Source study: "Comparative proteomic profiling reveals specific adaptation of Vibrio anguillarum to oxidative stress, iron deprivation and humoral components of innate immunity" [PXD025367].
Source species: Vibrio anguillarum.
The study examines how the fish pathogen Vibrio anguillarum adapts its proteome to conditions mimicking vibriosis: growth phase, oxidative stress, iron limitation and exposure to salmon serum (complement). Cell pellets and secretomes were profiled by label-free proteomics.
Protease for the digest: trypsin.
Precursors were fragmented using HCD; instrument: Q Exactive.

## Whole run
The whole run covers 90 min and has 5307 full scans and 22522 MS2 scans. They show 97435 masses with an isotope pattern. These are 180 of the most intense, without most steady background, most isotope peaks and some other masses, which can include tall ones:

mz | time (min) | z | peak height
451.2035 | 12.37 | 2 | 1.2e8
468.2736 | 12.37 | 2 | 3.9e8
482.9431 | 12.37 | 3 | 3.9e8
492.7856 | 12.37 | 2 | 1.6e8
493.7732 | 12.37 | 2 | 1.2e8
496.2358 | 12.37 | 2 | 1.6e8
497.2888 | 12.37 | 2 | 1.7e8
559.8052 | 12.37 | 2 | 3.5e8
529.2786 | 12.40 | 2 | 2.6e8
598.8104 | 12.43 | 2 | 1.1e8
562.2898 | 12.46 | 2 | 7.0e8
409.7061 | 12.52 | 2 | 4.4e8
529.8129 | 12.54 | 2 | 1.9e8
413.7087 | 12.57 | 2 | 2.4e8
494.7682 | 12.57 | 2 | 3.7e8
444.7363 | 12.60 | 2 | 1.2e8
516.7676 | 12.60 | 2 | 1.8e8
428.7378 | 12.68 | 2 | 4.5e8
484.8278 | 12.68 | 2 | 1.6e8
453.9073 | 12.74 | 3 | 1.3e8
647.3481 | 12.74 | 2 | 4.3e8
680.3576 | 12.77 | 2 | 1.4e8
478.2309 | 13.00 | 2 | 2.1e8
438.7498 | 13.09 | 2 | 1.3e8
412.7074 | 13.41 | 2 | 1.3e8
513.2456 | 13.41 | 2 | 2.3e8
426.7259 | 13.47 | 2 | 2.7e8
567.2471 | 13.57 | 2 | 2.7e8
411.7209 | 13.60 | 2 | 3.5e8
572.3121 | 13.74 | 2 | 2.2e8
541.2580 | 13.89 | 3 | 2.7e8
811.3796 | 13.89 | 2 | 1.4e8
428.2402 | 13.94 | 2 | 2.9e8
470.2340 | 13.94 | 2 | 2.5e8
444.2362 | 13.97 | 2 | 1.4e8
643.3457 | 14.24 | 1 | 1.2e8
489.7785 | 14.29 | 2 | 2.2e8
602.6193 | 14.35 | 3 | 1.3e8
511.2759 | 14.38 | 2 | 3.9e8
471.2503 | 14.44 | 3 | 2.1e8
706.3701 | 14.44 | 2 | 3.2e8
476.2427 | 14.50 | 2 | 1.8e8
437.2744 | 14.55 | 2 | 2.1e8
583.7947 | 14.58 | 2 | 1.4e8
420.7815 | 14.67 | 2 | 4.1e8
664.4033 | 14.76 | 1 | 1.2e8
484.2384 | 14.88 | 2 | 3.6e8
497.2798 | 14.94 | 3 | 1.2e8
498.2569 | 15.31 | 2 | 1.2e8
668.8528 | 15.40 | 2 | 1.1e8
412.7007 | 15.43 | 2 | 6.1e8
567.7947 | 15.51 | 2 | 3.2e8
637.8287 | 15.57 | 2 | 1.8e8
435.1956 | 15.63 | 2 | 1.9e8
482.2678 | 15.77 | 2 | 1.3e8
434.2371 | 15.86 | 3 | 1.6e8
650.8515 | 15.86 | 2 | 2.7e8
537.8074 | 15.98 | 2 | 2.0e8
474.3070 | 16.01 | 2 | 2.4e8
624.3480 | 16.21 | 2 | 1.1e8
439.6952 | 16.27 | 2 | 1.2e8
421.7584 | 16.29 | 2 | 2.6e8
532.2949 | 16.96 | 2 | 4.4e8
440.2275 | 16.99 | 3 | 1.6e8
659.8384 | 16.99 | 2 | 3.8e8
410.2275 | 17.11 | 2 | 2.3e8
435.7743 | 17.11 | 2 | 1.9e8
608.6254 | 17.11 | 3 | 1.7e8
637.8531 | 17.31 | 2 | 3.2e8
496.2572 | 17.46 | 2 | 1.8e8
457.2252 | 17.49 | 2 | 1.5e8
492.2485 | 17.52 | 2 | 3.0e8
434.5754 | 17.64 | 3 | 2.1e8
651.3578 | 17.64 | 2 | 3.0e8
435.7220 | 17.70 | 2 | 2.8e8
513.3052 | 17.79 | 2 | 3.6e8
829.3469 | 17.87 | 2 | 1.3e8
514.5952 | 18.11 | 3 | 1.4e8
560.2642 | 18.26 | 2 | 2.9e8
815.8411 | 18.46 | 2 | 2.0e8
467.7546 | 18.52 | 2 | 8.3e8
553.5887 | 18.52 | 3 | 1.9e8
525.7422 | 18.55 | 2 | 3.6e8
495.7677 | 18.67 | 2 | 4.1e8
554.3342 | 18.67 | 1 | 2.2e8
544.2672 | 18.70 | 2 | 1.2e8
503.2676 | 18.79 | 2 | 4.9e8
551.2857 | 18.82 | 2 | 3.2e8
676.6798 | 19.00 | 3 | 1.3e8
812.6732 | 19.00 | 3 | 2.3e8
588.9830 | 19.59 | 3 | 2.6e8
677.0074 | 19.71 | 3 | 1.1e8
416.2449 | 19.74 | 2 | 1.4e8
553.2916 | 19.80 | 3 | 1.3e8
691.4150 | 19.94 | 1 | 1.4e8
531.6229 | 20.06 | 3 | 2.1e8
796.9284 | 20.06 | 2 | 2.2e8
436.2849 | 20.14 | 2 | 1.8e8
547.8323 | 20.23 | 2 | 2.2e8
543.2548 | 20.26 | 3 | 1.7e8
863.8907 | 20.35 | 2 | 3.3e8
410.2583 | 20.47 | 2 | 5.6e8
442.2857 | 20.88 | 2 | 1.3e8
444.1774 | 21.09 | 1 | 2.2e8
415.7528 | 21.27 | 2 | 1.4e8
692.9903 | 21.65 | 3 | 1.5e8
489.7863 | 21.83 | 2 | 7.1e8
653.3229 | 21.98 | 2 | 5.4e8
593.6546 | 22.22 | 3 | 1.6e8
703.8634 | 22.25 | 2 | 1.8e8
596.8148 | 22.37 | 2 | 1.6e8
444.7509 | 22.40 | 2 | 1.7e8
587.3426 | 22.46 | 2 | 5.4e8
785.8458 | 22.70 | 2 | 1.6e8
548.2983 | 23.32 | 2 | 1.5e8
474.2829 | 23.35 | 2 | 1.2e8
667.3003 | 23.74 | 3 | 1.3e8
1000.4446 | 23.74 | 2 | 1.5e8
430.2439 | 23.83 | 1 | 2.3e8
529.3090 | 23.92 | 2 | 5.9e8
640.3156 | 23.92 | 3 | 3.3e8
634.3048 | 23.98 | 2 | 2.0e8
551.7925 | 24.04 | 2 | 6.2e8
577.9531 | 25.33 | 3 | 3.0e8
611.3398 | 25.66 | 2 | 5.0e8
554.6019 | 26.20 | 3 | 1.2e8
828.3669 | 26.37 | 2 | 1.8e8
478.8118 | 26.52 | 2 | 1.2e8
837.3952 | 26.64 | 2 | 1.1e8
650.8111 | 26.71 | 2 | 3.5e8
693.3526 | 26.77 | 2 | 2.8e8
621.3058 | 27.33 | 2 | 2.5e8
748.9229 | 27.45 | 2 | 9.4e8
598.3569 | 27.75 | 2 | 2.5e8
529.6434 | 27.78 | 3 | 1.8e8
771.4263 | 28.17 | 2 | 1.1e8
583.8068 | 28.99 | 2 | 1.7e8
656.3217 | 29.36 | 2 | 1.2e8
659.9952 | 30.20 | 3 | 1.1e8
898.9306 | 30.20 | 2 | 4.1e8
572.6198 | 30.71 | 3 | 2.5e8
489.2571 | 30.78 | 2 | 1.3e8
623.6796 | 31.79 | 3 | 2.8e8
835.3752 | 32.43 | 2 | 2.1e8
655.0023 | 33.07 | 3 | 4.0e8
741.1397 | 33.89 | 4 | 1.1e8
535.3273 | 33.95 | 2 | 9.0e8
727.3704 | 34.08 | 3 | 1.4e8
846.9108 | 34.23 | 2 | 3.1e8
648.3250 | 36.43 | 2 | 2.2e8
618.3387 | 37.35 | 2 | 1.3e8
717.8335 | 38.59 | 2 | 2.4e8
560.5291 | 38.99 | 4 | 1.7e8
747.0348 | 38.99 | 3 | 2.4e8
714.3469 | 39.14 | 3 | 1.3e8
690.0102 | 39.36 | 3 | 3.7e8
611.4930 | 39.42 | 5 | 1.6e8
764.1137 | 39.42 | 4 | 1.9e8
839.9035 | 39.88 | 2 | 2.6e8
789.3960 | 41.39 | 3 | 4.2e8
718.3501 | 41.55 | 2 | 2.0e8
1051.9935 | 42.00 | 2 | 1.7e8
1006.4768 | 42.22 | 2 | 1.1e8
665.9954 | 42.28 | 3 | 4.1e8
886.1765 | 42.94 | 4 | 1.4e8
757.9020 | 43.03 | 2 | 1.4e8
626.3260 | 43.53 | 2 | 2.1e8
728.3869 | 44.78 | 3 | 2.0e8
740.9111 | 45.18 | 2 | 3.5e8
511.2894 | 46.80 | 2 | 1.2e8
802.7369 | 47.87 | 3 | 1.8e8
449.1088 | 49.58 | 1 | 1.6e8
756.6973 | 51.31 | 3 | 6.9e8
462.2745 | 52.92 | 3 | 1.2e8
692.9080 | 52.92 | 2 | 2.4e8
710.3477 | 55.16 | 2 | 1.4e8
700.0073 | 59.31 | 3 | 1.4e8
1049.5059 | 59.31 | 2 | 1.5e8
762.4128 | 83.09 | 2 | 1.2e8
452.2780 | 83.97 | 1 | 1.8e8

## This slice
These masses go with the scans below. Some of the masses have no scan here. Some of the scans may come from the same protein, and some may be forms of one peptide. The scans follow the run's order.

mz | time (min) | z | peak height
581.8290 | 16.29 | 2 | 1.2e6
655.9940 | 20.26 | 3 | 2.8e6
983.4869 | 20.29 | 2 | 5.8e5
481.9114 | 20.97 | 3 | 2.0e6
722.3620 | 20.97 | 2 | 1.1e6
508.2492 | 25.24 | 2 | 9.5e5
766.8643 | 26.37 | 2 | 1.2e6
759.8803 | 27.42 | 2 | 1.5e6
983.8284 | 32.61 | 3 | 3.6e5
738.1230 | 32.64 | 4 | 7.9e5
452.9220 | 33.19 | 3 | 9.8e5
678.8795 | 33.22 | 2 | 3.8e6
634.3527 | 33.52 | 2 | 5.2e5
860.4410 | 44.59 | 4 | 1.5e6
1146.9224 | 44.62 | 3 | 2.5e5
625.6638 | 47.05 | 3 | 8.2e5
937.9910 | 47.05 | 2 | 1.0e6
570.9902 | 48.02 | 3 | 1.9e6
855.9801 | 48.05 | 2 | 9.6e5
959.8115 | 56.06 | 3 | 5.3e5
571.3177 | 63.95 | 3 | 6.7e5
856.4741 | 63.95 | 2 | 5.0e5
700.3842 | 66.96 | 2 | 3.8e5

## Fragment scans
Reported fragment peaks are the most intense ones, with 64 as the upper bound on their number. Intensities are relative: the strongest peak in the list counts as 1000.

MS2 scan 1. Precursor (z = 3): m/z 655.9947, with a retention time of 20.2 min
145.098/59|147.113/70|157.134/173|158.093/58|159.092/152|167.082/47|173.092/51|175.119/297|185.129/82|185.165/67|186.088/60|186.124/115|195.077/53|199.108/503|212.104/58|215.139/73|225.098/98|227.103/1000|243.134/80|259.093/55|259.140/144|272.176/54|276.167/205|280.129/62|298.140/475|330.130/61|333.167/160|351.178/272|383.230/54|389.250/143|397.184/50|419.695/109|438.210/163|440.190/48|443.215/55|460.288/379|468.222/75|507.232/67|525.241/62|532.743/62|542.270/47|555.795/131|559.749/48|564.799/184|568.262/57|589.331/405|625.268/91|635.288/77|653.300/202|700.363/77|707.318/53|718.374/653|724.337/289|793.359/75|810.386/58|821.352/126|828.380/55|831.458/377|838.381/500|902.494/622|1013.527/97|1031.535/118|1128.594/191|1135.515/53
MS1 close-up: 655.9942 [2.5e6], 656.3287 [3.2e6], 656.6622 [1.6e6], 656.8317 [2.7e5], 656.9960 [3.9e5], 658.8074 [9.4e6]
Proposed sequence: NVHSSQANPEAIEEAITR
How sure: 0.99
Other candidates: none
Source protein: Acetolactate synthase AlsS (alsS, A0AAW4AYN4)
Fragment annotation:
internal PE 227.103
y6 718.374
y8 902.494
internal PE-CO 199.108
b8 838.381
internal PEA 298.140
y5 589.331
y4 460.288
y7 831.458
y1 175.119
b7 724.337
b3 351.178
y2 276.167
b6 653.300
y10 1128.594
y10^2 564.799
internal AI-CO 157.134
b4 438.210
b3-H2O 333.167
y2-NH3 259.140
y3 389.250
y10-H2O^2 555.795
b8-NH3 821.352
y9 1031.535
a2 186.124
b8^2 419.695
internal HS 225.098
y9-H2O 1013.527
internal AI 185.129
internal IE 243.134
b6-H2O 635.288
y6-H2O 700.363
b9^2 468.222
internal IT 215.139
b5-H2O 507.232
internal PEA-H2O 280.129
b5 525.241
b10^2 532.743
internal EEA 330.130
internal AN 186.088
internal NP 212.104
a8 810.386
y1-NH3 158.093
b11^2 568.262
internal EE 259.093
internal EAIE 443.215
b7-NH3 707.318
b11 1135.515
b11-NH3^2 559.749
internal HSSQ 440.190

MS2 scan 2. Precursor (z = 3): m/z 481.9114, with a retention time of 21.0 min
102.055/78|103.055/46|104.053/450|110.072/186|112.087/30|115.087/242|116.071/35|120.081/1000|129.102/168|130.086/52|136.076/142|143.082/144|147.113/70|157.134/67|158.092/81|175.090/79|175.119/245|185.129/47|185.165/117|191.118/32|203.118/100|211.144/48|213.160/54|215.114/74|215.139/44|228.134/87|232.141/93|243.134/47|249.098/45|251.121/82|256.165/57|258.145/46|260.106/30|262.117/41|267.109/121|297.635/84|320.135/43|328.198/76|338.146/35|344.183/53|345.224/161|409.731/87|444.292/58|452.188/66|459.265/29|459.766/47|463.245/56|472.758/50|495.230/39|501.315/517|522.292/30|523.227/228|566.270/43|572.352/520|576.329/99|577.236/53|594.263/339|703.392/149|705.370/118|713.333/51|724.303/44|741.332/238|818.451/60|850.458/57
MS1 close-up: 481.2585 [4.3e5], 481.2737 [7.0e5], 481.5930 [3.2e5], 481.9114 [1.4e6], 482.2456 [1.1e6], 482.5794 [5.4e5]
Proposed sequence: HEANAAFMAGVIGR
How sure: 0.99
Other candidates: none
Source protein: Acetolactate synthase AlsS (alsS, A0AAW4AYN4)
Fragment annotation:
F immonium 120.081
y6 572.352
y5 501.315
M immonium 104.053
b6 594.263
y1 175.119
internal AA-CO 115.087
b7 741.332
b5 523.227
H immonium 110.072
y3 345.224
y7 703.392
internal AA 143.082
b2 267.109
internal VI-CO 185.165
y2 232.141
internal AGV 228.134
b6^2 297.635
y1-NH3 158.092
E immonium 102.055
y3-NH3 328.198
y2-NH3 215.114
b4 452.188
y4 444.292
y8 850.458
internal VI 213.160
b6-NH3 577.236
a7 713.333
b2-H2O 249.098
b7-NH3 724.303
b3-H2O 320.135
a6 566.270
b5^2 262.117
a5 495.230
b3 338.146
R-NH3 immonium 112.087
internal MAG 260.106

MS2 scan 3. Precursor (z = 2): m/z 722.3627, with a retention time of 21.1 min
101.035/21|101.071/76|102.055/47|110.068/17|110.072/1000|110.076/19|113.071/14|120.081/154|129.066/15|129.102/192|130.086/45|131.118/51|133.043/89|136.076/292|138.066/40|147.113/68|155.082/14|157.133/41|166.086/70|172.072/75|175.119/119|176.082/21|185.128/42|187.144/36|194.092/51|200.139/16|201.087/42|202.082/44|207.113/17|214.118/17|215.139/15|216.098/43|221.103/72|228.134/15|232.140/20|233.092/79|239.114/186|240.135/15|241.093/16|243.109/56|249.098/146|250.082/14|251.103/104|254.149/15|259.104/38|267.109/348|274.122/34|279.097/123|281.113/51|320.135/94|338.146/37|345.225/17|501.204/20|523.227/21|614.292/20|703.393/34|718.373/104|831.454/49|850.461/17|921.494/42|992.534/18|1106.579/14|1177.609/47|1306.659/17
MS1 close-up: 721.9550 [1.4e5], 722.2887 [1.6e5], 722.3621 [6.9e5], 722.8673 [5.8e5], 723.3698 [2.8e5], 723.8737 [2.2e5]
The same neutral mass as scan 2, at another charge and at about the same time. Recurring here: scan 2's b2, b3, b5, y1, y2, y3, y7 and y8.
Proposed sequence: HEANAAFMAGVIGR
How sure: 0.99
Other candidates: none
Source protein: Acetolactate synthase AlsS (alsS, A0AAW4AYN4)
Fragment annotation:
H immonium 110.072
b2 267.109
a2 239.114
F immonium 120.081
b2-H2O 249.098
y1 175.119
b3-H2O 320.135
internal AG-CO 101.071
E immonium 102.055
y12 1177.609
y9 921.494
internal EA 201.087
b3 338.146
y7 703.393
b5 523.227
y2 232.140
y10 992.534
y13 1306.659
y3 345.225
y8 850.461
internal AGV 228.134
internal AG 129.066
y11 1106.579

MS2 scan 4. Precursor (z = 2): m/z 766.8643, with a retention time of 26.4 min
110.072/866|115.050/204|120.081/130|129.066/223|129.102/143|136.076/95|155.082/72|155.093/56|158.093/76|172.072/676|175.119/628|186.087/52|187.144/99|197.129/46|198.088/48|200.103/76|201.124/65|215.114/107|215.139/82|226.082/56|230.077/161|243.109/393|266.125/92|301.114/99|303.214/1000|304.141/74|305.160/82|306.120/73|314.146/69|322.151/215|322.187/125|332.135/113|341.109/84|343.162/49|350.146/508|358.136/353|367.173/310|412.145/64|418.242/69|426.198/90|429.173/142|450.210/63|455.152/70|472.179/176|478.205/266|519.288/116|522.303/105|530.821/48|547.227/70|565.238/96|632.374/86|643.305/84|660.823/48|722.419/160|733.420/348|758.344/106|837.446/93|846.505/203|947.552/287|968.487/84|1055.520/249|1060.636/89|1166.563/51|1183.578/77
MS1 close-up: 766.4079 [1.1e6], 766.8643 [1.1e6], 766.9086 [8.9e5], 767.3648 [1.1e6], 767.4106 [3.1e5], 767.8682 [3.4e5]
Proposed sequence: [Gln->pyro-Glu]-QTHQSMDTVSIFR
How sure: 0.99
Other candidates: none
Source protein: Acetolactate synthase AlsS (alsS, A0AAW4AYN4)
Fragment annotation:
H immonium 110.072
y1 175.119
b3 350.146
internal THQ 367.173
b4 478.205
y9 1055.520
a3 322.151
y6 722.419
F immonium 120.081
y2 322.187
b3-H2O 332.135
precursor-NH3^2 758.344
y4 522.303
b5 565.238
y7 837.446
y8 968.487
y2-NH3 305.160
y10 1183.578
y1-NH3 158.093
b5-H2O 547.227
y3-NH3 418.242
a4 450.210
y11^2 660.823

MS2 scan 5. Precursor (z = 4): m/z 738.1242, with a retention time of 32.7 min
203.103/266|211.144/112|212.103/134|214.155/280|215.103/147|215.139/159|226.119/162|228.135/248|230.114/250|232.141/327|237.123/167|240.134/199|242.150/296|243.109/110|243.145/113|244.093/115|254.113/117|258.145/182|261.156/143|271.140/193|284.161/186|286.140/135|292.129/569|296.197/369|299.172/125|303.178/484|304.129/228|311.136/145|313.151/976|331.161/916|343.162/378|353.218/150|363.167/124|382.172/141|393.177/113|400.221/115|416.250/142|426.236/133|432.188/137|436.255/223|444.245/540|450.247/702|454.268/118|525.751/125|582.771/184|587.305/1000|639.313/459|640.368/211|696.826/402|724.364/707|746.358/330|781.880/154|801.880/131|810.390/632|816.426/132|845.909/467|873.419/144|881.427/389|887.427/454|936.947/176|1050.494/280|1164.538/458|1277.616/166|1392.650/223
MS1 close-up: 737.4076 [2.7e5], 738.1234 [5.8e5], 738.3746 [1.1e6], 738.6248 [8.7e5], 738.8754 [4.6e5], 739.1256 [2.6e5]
Proposed sequence: TTQLPVVGTYQAAGAVDINYYHHFAGR
How sure: 0.99
Other candidates: none
Source protein: Acetolactate synthase AlsS (alsS, A0AAW4AYN4)
Fragment annotation:
y5 587.305
b3-H2O 313.151
b3 331.161
y6 724.364
y4 450.247
y14^2 810.390
internal YQ 292.129
b4 444.245
y3 303.178
y15^2 845.909
y10^2 639.313
y9 1164.538
y7 887.427
y11^2 696.826
y16^2 881.427
internal DIN 343.162
internal PVV 296.197
y12^2 746.358
y2 232.141
internal QL 242.150
y8 1050.494
internal QL-CO 214.155
b2 203.103
internal TQ 230.114
internal IN 228.135
y11 1392.650
b6 640.368
internal VGT-H2O 240.134
internal QAA 271.140
y9^2 582.771
internal VGT 258.145
y17-NH3^2 936.947
y10 1277.616
y13^2 781.880
internal PVVG 353.218
internal VD 215.103
a4 416.250
internal AVD 286.140
internal TQ-H2O 212.103
b4-H2O 426.236
y14-NH3^2 801.880
internal AGAV 299.172
y8^2 525.751
internal YQA 363.167
internal PVVGT 454.268
internal TYQ 393.177
internal LP 211.144

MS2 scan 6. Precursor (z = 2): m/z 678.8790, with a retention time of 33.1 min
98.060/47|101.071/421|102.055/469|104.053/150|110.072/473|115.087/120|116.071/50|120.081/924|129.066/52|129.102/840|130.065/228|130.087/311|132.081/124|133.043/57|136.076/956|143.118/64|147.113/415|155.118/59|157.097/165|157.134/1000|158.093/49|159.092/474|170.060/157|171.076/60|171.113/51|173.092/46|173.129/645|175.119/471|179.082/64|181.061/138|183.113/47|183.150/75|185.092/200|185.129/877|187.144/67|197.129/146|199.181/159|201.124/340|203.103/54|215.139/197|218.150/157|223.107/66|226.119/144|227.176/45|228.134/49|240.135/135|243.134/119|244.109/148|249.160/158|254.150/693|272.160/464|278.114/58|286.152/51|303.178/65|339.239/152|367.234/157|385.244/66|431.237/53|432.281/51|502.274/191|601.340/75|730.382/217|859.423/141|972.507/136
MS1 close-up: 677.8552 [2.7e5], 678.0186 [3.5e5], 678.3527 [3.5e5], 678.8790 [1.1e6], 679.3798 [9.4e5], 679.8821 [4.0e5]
Proposed sequence: ALSILEEVAQQR
How sure: 0.99
Other candidates: none
Source protein: Acetolactate synthase AlsS (alsS, A0AAW4AYN4)
Fragment annotation:
a2 157.134
b2 185.129
b3-H2O 254.150
y1 175.119
E immonium 102.055
b3 272.160
Q immonium 101.071
y6 730.382
y4 502.274
b4-H2O 367.234
y7 859.423
y8 972.507
y5 601.340
b4 385.244
y2 303.178
y3 431.237
y2-NH3 286.152
y1-NH3 158.093

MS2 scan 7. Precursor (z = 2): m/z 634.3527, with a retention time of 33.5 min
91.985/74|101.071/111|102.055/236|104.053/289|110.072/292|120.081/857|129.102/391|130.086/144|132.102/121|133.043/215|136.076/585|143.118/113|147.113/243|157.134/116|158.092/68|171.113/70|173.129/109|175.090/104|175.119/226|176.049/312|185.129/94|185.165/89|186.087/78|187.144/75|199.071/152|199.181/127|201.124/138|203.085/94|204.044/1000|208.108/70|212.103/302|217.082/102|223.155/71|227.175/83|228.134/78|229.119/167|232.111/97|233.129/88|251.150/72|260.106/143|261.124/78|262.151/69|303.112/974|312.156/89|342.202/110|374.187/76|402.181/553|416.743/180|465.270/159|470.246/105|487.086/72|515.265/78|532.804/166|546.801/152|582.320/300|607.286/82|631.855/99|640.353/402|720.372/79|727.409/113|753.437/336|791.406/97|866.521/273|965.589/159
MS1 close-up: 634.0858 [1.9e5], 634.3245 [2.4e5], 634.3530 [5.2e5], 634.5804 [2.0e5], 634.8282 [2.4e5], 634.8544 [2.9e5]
Proposed sequence: [Carbamyl]-C[Carbamidomethyl]VVLLGLHASR
How sure: 0.90
Other candidates: none
Source protein: Acetolactate synthase AlsS (alsS, A0AAW4AYN4)
Fragment annotation:
b1 204.044
b2 303.112
b3 402.181
y6 640.353
y7 753.437
a1 176.049
H immonium 110.072
y8 866.521
y1 175.119
C(cam) immonium 133.043
y9 965.589
y4 470.246
b4 515.265
a3 374.187
y2 262.151
y1-NH3 158.092

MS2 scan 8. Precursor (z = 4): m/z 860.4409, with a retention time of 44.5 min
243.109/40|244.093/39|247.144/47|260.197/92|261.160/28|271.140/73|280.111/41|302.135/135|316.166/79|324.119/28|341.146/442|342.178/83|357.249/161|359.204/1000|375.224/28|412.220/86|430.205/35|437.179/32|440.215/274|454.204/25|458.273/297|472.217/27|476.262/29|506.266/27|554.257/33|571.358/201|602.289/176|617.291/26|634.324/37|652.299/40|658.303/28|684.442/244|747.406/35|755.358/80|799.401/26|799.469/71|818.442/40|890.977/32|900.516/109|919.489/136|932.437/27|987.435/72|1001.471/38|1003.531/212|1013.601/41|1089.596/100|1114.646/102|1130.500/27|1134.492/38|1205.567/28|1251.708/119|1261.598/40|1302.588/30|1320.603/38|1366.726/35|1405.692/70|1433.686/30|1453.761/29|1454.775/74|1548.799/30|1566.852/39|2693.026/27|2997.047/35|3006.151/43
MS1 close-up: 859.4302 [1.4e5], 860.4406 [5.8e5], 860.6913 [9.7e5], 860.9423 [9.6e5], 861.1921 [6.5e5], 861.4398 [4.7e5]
Proposed sequence: TAESGRPGAC[Carbamidomethyl]FVSIPQDVLSDHTLTDIIVPSR
How sure: 0.99
Other candidates: none
Source protein: Acetolactate synthase AlsS (alsS, A0AAW4AYN4)
Fragment annotation:
y3 359.204
internal PQD 341.146
y4 458.273
internal PQDV 440.215
y6 684.442
y18^2 1003.531
y5 571.358
b6 602.289
b3 302.135
y11 1251.708
y8 900.516
y10 1114.646
y3-NH3 342.178
b10 987.435
y7 799.469
a14 1405.692
internal FV 247.144
y9 1013.601
b24-NH3^2 1261.598
internal QD 244.093
y14 1566.852
b11 1134.492
b13 1320.603
y12 1366.726
internal ESGR 430.205
y16^2 890.977
b14 1433.686
b13-H2O 1302.588
y13 1453.761
b12^2 617.291

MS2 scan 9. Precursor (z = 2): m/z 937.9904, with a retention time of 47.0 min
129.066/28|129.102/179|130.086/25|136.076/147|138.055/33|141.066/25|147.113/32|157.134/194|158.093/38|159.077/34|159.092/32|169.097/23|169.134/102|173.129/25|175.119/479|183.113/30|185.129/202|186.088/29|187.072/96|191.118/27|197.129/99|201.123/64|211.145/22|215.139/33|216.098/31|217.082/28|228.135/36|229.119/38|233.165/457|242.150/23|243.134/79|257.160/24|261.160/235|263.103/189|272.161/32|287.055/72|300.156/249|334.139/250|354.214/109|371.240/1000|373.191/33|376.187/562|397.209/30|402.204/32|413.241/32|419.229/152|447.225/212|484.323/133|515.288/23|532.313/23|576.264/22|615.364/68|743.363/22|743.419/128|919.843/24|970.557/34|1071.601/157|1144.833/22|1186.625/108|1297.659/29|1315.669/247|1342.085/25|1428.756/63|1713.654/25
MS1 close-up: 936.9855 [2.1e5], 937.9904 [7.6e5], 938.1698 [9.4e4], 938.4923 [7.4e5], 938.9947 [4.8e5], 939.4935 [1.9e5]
Proposed sequence: LFDAIEDTNIQMIPVR
How sure: 0.99
Other candidates: none
Source protein: Acetolactate synthase AlsS (alsS, A0AAW4AYN4)
Fragment annotation:
y3 371.240
b3 376.187
y1 175.119
a2 233.165
internal FDA 334.139
internal DAI 300.156
y11 1315.669
b2 261.160
b4 447.225
internal AI 185.129
internal AI-CO 157.134
internal FD 263.103
y9 1071.601
a4 419.229
y4 484.323
y6 743.419
y3-NH3 354.214
y10 1186.625
internal PV-CO 169.134
internal PV 197.129
internal DA 187.072
internal IE 243.134
y5 615.364
y12 1428.756
y1-NH3 158.093
internal NI 228.135
internal DA-CO 159.077
y8 970.557
internal IE-CO 215.139
internal IQM 373.191
internal TN 216.098
y11-H2O 1297.659
internal DT 217.082
y2-NH3 257.160
internal IQ 242.150
internal IP 211.145

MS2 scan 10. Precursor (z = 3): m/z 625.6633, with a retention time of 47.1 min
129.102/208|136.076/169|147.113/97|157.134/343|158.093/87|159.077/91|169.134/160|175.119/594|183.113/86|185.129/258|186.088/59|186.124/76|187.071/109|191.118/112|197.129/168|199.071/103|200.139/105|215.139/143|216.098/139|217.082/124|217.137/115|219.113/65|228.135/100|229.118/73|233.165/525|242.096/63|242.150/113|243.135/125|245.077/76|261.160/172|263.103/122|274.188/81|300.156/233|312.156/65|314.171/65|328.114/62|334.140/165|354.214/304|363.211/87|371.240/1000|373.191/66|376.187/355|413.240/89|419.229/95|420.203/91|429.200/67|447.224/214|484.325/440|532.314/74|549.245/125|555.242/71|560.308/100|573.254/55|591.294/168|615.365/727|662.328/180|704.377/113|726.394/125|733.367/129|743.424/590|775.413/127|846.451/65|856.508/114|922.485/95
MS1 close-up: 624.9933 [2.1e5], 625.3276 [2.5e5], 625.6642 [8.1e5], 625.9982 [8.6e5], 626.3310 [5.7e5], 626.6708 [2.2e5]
Same neutral mass as scan 9, at another charge and at about the same time. Recurring here: scan 9's b2, b3, b4, y1, y3, y4, y5 and y6.
Proposed sequence: LFDAIEDTNIQMIPVR
How sure: 0.99
Other candidates: none
Source protein: Acetolactate synthase AlsS (alsS, A0AAW4AYN4)
Fragment annotation:
y3 371.240
y5 615.365
y1 175.119
y6 743.424
a2 233.165
y4 484.325
b3 376.187
internal AI-CO 157.134
y3-NH3 354.214
internal AI 185.129
internal DAI 300.156
b4 447.224
b2 261.160
internal PV 197.129
internal FDA 334.140
internal PV-CO 169.134
internal IE-CO 215.139
internal TN 216.098
y6-NH3 726.394
internal IE 243.135
internal DT 217.082
internal FD 263.103
y7 856.508
internal IQ 242.150
internal DA 187.071
internal NI-CO 200.139
internal DT-H2O 199.071
b5 560.308
internal NI 228.135
a4 419.229
internal DA-CO 159.077
y1-NH3 158.093
y2 274.188
internal ED 245.077
y3^2 186.124
a5 532.314
internal DAIE 429.200
internal IQM 373.191
internal AIE 314.171

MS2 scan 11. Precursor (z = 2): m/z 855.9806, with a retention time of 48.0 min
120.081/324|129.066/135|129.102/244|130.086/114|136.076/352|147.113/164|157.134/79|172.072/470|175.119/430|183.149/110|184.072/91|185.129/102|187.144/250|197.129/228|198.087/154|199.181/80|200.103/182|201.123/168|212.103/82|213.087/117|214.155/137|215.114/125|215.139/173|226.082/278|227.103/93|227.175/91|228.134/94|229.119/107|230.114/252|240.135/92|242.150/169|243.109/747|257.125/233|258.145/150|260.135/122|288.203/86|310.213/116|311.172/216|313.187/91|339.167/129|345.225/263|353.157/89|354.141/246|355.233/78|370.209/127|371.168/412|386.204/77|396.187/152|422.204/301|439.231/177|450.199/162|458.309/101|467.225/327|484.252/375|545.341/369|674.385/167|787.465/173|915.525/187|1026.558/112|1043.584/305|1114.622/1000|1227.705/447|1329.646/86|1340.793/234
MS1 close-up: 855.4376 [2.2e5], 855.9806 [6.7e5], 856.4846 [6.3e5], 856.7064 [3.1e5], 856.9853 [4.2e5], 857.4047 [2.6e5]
Proposed sequence: NGAQLIAQQLESLGIR
How sure: 0.99
Other candidates: none
Source protein: Acetolactate synthase AlsS (alsS, A0AAW4AYN4)
Fragment annotation:
y10 1114.622
b3 243.109
b2 172.072
y11 1227.705
y1 175.119
b4 371.168
b5 484.252
y5 545.341
b5-NH3 467.225
y9 1043.584
b3-NH3 226.082
y3 345.225
b4-NH3 354.141
y12 1340.793
internal QQ 257.125
y8 915.525
internal AQ 200.103
y7 787.465
internal QL 242.150
internal SL 201.123
y6 674.385
internal SLG 258.145
internal QL-CO 214.155
internal GA 129.066
internal QQL 370.209
a3 215.114
y9-NH3 1026.558
internal IA 185.129
y4 458.309
internal SLG-H2O 240.135
internal AQL 313.187
internal LI 227.175
b4-H2O 353.157
y2 288.203
internal LI-CO 199.181
internal IA-CO 157.134
internal QLI 355.233

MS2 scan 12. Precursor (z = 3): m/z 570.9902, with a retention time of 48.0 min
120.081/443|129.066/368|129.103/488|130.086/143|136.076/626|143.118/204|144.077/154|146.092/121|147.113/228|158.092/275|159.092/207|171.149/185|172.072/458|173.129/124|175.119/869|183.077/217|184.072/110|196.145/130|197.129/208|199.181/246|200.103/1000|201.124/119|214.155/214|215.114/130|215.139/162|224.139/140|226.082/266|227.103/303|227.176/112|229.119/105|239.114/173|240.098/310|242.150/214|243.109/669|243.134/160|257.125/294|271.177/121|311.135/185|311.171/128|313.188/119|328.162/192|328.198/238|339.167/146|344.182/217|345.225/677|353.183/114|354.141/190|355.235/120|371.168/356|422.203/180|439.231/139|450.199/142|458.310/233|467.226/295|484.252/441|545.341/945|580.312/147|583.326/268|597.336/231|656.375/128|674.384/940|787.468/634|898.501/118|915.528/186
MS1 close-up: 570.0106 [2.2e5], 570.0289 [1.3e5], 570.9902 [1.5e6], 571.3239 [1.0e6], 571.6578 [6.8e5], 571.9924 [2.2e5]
Same neutral mass as scan 11, in a different charge state and at about the same time. Shared peaks include scan 11's b5, y1, y3, y4, y5, y6, y7 and y8.
Proposed sequence: NGAQLIAQQLESLGIR
How sure: 0.99
Other candidates: none
Source protein: Acetolactate synthase AlsS (alsS, A0AAW4AYN4)
Fragment annotation:
internal AQ 200.103
y5 545.341
y6 674.384
y1 175.119
y3 345.225
b3 243.109
y7 787.468
b2 172.072
b5 484.252
internal GA 129.066
b4 371.168
b5-NH3 467.226
internal QQ 257.125
y1-NH3 158.092
b3-NH3 226.082
internal LI-CO 199.181
y3-NH3 328.198
y4 458.310
b6 597.336
internal QL-CO 214.155
internal QL 242.150
internal AQQ 328.162
b4-NH3 354.141
y8 915.528
internal LE-CO 215.139
internal LE 243.134
a2 144.077
b6-NH3 580.312
a3 215.114
y6-H2O 656.375
internal SL-CO 173.129
y2-NH3 271.177
internal QLI 355.235
internal AQL 313.188
internal SL 201.124
y8-NH3 898.501
internal LI 227.176

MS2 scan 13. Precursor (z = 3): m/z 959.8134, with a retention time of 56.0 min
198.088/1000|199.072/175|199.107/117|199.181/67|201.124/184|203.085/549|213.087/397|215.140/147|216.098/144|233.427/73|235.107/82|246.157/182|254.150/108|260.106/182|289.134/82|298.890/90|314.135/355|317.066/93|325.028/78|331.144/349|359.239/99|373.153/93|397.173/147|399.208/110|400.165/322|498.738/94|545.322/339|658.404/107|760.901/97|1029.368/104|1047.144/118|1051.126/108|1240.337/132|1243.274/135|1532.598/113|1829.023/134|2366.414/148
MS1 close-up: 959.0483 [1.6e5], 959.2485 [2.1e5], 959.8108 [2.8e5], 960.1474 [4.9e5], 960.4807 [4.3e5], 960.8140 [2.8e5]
Proposed sequence: AMQSIITPDTTLC[Carbamidomethyl]LDMGSFHIWIAR
How sure: 0.90
Other candidates: none
Source protein: Acetolactate synthase AlsS (alsS, A0AAW4AYN4)
Fragment annotation:
b2 203.085
internal TPD 314.135
b3 331.144
y4 545.322
b4-H2O 400.165
y2 246.157
y5 658.404
y3 359.239

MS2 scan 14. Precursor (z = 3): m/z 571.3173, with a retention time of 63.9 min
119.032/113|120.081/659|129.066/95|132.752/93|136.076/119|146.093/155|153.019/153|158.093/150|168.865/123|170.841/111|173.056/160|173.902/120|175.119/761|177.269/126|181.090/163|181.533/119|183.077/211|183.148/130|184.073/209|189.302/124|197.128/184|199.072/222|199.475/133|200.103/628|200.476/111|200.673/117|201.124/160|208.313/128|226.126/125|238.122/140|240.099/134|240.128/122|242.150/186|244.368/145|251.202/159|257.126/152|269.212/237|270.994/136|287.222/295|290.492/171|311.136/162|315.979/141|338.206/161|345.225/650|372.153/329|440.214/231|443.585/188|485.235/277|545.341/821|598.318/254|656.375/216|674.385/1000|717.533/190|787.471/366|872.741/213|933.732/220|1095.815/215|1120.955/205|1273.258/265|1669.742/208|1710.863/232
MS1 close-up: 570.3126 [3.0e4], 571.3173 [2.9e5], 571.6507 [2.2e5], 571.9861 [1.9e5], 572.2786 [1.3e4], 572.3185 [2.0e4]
Compared with scan 12, this peptide measures about 0.98 Da heavier. Recurring here: scan 12's y1, y3, y5, y6 and y7. Shifted by that mass: that scan's b2 to 173.056, b4 to 372.153, b5 to 485.235, b6 to 598.318.
Proposed sequence: N[Deamidated]GAQLIAQQLESLGIR
How sure: 0.95
Other candidates: none
Source protein: Acetolactate synthase AlsS (alsS, A0AAW4AYN4)
Fragment annotation:
y6 674.385
y5 545.341
y1 175.119
y3 345.225
y7 787.471
b4 372.153
b5 485.235
b6 598.318
y6-H2O 656.375
b2 173.056
internal GAQ 257.126
y1-NH3 158.093

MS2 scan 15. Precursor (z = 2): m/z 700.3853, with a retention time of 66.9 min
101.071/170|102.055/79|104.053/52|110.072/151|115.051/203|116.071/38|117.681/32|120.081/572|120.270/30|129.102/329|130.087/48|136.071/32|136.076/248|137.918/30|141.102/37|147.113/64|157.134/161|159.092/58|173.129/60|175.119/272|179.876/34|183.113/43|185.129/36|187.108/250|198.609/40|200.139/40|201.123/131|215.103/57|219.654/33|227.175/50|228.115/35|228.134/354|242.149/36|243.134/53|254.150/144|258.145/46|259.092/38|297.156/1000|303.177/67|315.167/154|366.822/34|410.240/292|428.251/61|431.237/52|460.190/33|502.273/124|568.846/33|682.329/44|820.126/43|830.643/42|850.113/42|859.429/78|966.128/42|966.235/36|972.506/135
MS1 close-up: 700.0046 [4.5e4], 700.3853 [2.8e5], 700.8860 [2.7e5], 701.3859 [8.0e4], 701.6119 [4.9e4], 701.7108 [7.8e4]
Compared with scan 6, the neutral mass is about 43.01 Da heavier. Recurring here: scan 6's y1, y2, y3, y4, y7 and y8. Shifted by that mass: scan 6's b2 to 228.134, b3 to 315.167, b4 to 428.251.
Proposed sequence: [Carbamyl]-ALSILEEVAQQR
How sure: 0.85
Other candidates: anything else, probability 0.15
Source protein: Acetolactate synthase AlsS (alsS, A0AAW4AYN4)
Fragment annotation:
b3-H2O 297.156
b2 228.134
b4-H2O 410.240
y1 175.119
b1 115.051
Q immonium 101.071
b3 315.167
y8 972.506
internal LS 201.123
y4 502.273
E immonium 102.055
y7 859.429
y2 303.177
b4 428.251
internal LS-CO 173.129
internal LE 243.134
y3 431.237
internal IL 227.175
internal LS-H2O 183.113
a2 200.139
internal EE 259.092

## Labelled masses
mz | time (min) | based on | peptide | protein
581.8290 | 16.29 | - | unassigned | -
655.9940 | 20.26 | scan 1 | NVHSSQANPEAIEEAITR | alsS
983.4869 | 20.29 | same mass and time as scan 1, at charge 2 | NVHSSQANPEAIEEAITR | alsS
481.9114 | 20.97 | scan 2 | HEANAAFMAGVIGR | alsS
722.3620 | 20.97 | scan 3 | HEANAAFMAGVIGR | alsS
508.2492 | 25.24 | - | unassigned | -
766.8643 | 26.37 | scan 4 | [Gln->pyro-Glu]-QTHQSMDTVSIFR | alsS
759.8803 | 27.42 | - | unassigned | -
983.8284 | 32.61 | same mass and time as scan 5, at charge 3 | TTQLPVVGTYQAAGAVDINYYHHFAGR | alsS
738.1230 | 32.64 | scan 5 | TTQLPVVGTYQAAGAVDINYYHHFAGR | alsS
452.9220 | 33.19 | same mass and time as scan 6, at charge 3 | ALSILEEVAQQR | alsS
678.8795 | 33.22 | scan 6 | ALSILEEVAQQR | alsS
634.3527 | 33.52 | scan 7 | [Carbamyl]-C[Carbamidomethyl]VVLLGLHASR | alsS
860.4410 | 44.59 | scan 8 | TAESGRPGAC[Carbamidomethyl]FVSIPQDVLSDHTLTDIIVPSR | alsS
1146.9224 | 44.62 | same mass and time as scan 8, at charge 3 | TAESGRPGAC[Carbamidomethyl]FVSIPQDVLSDHTLTDIIVPSR | alsS
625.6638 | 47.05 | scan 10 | LFDAIEDTNIQMIPVR | alsS
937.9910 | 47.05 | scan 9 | LFDAIEDTNIQMIPVR | alsS
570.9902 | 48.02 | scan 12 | NGAQLIAQQLESLGIR | alsS
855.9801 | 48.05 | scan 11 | NGAQLIAQQLESLGIR | alsS
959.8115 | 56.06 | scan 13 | AMQSIITPDTTLC[Carbamidomethyl]LDMGSFHIWIAR | alsS
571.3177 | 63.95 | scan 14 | N[Deamidated]GAQLIAQQLESLGIR | alsS
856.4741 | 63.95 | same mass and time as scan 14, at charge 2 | N[Deamidated]GAQLIAQQLESLGIR | alsS
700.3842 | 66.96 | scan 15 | [Carbamyl]-ALSILEEVAQQR | alsS

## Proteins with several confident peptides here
- Scans 1, 2, 3, 4, 5, 6, 7, 8, 9, 10, 11, 12, 13, 14 and 15: 10 peptides of Acetolactate synthase AlsS (alsS, A0AAW4AYN4). These scans cover residues 9-24, 37-66, 114-126, 151-200, 207-217, 230-256, 342-353 and 376-400 of its 567 residues.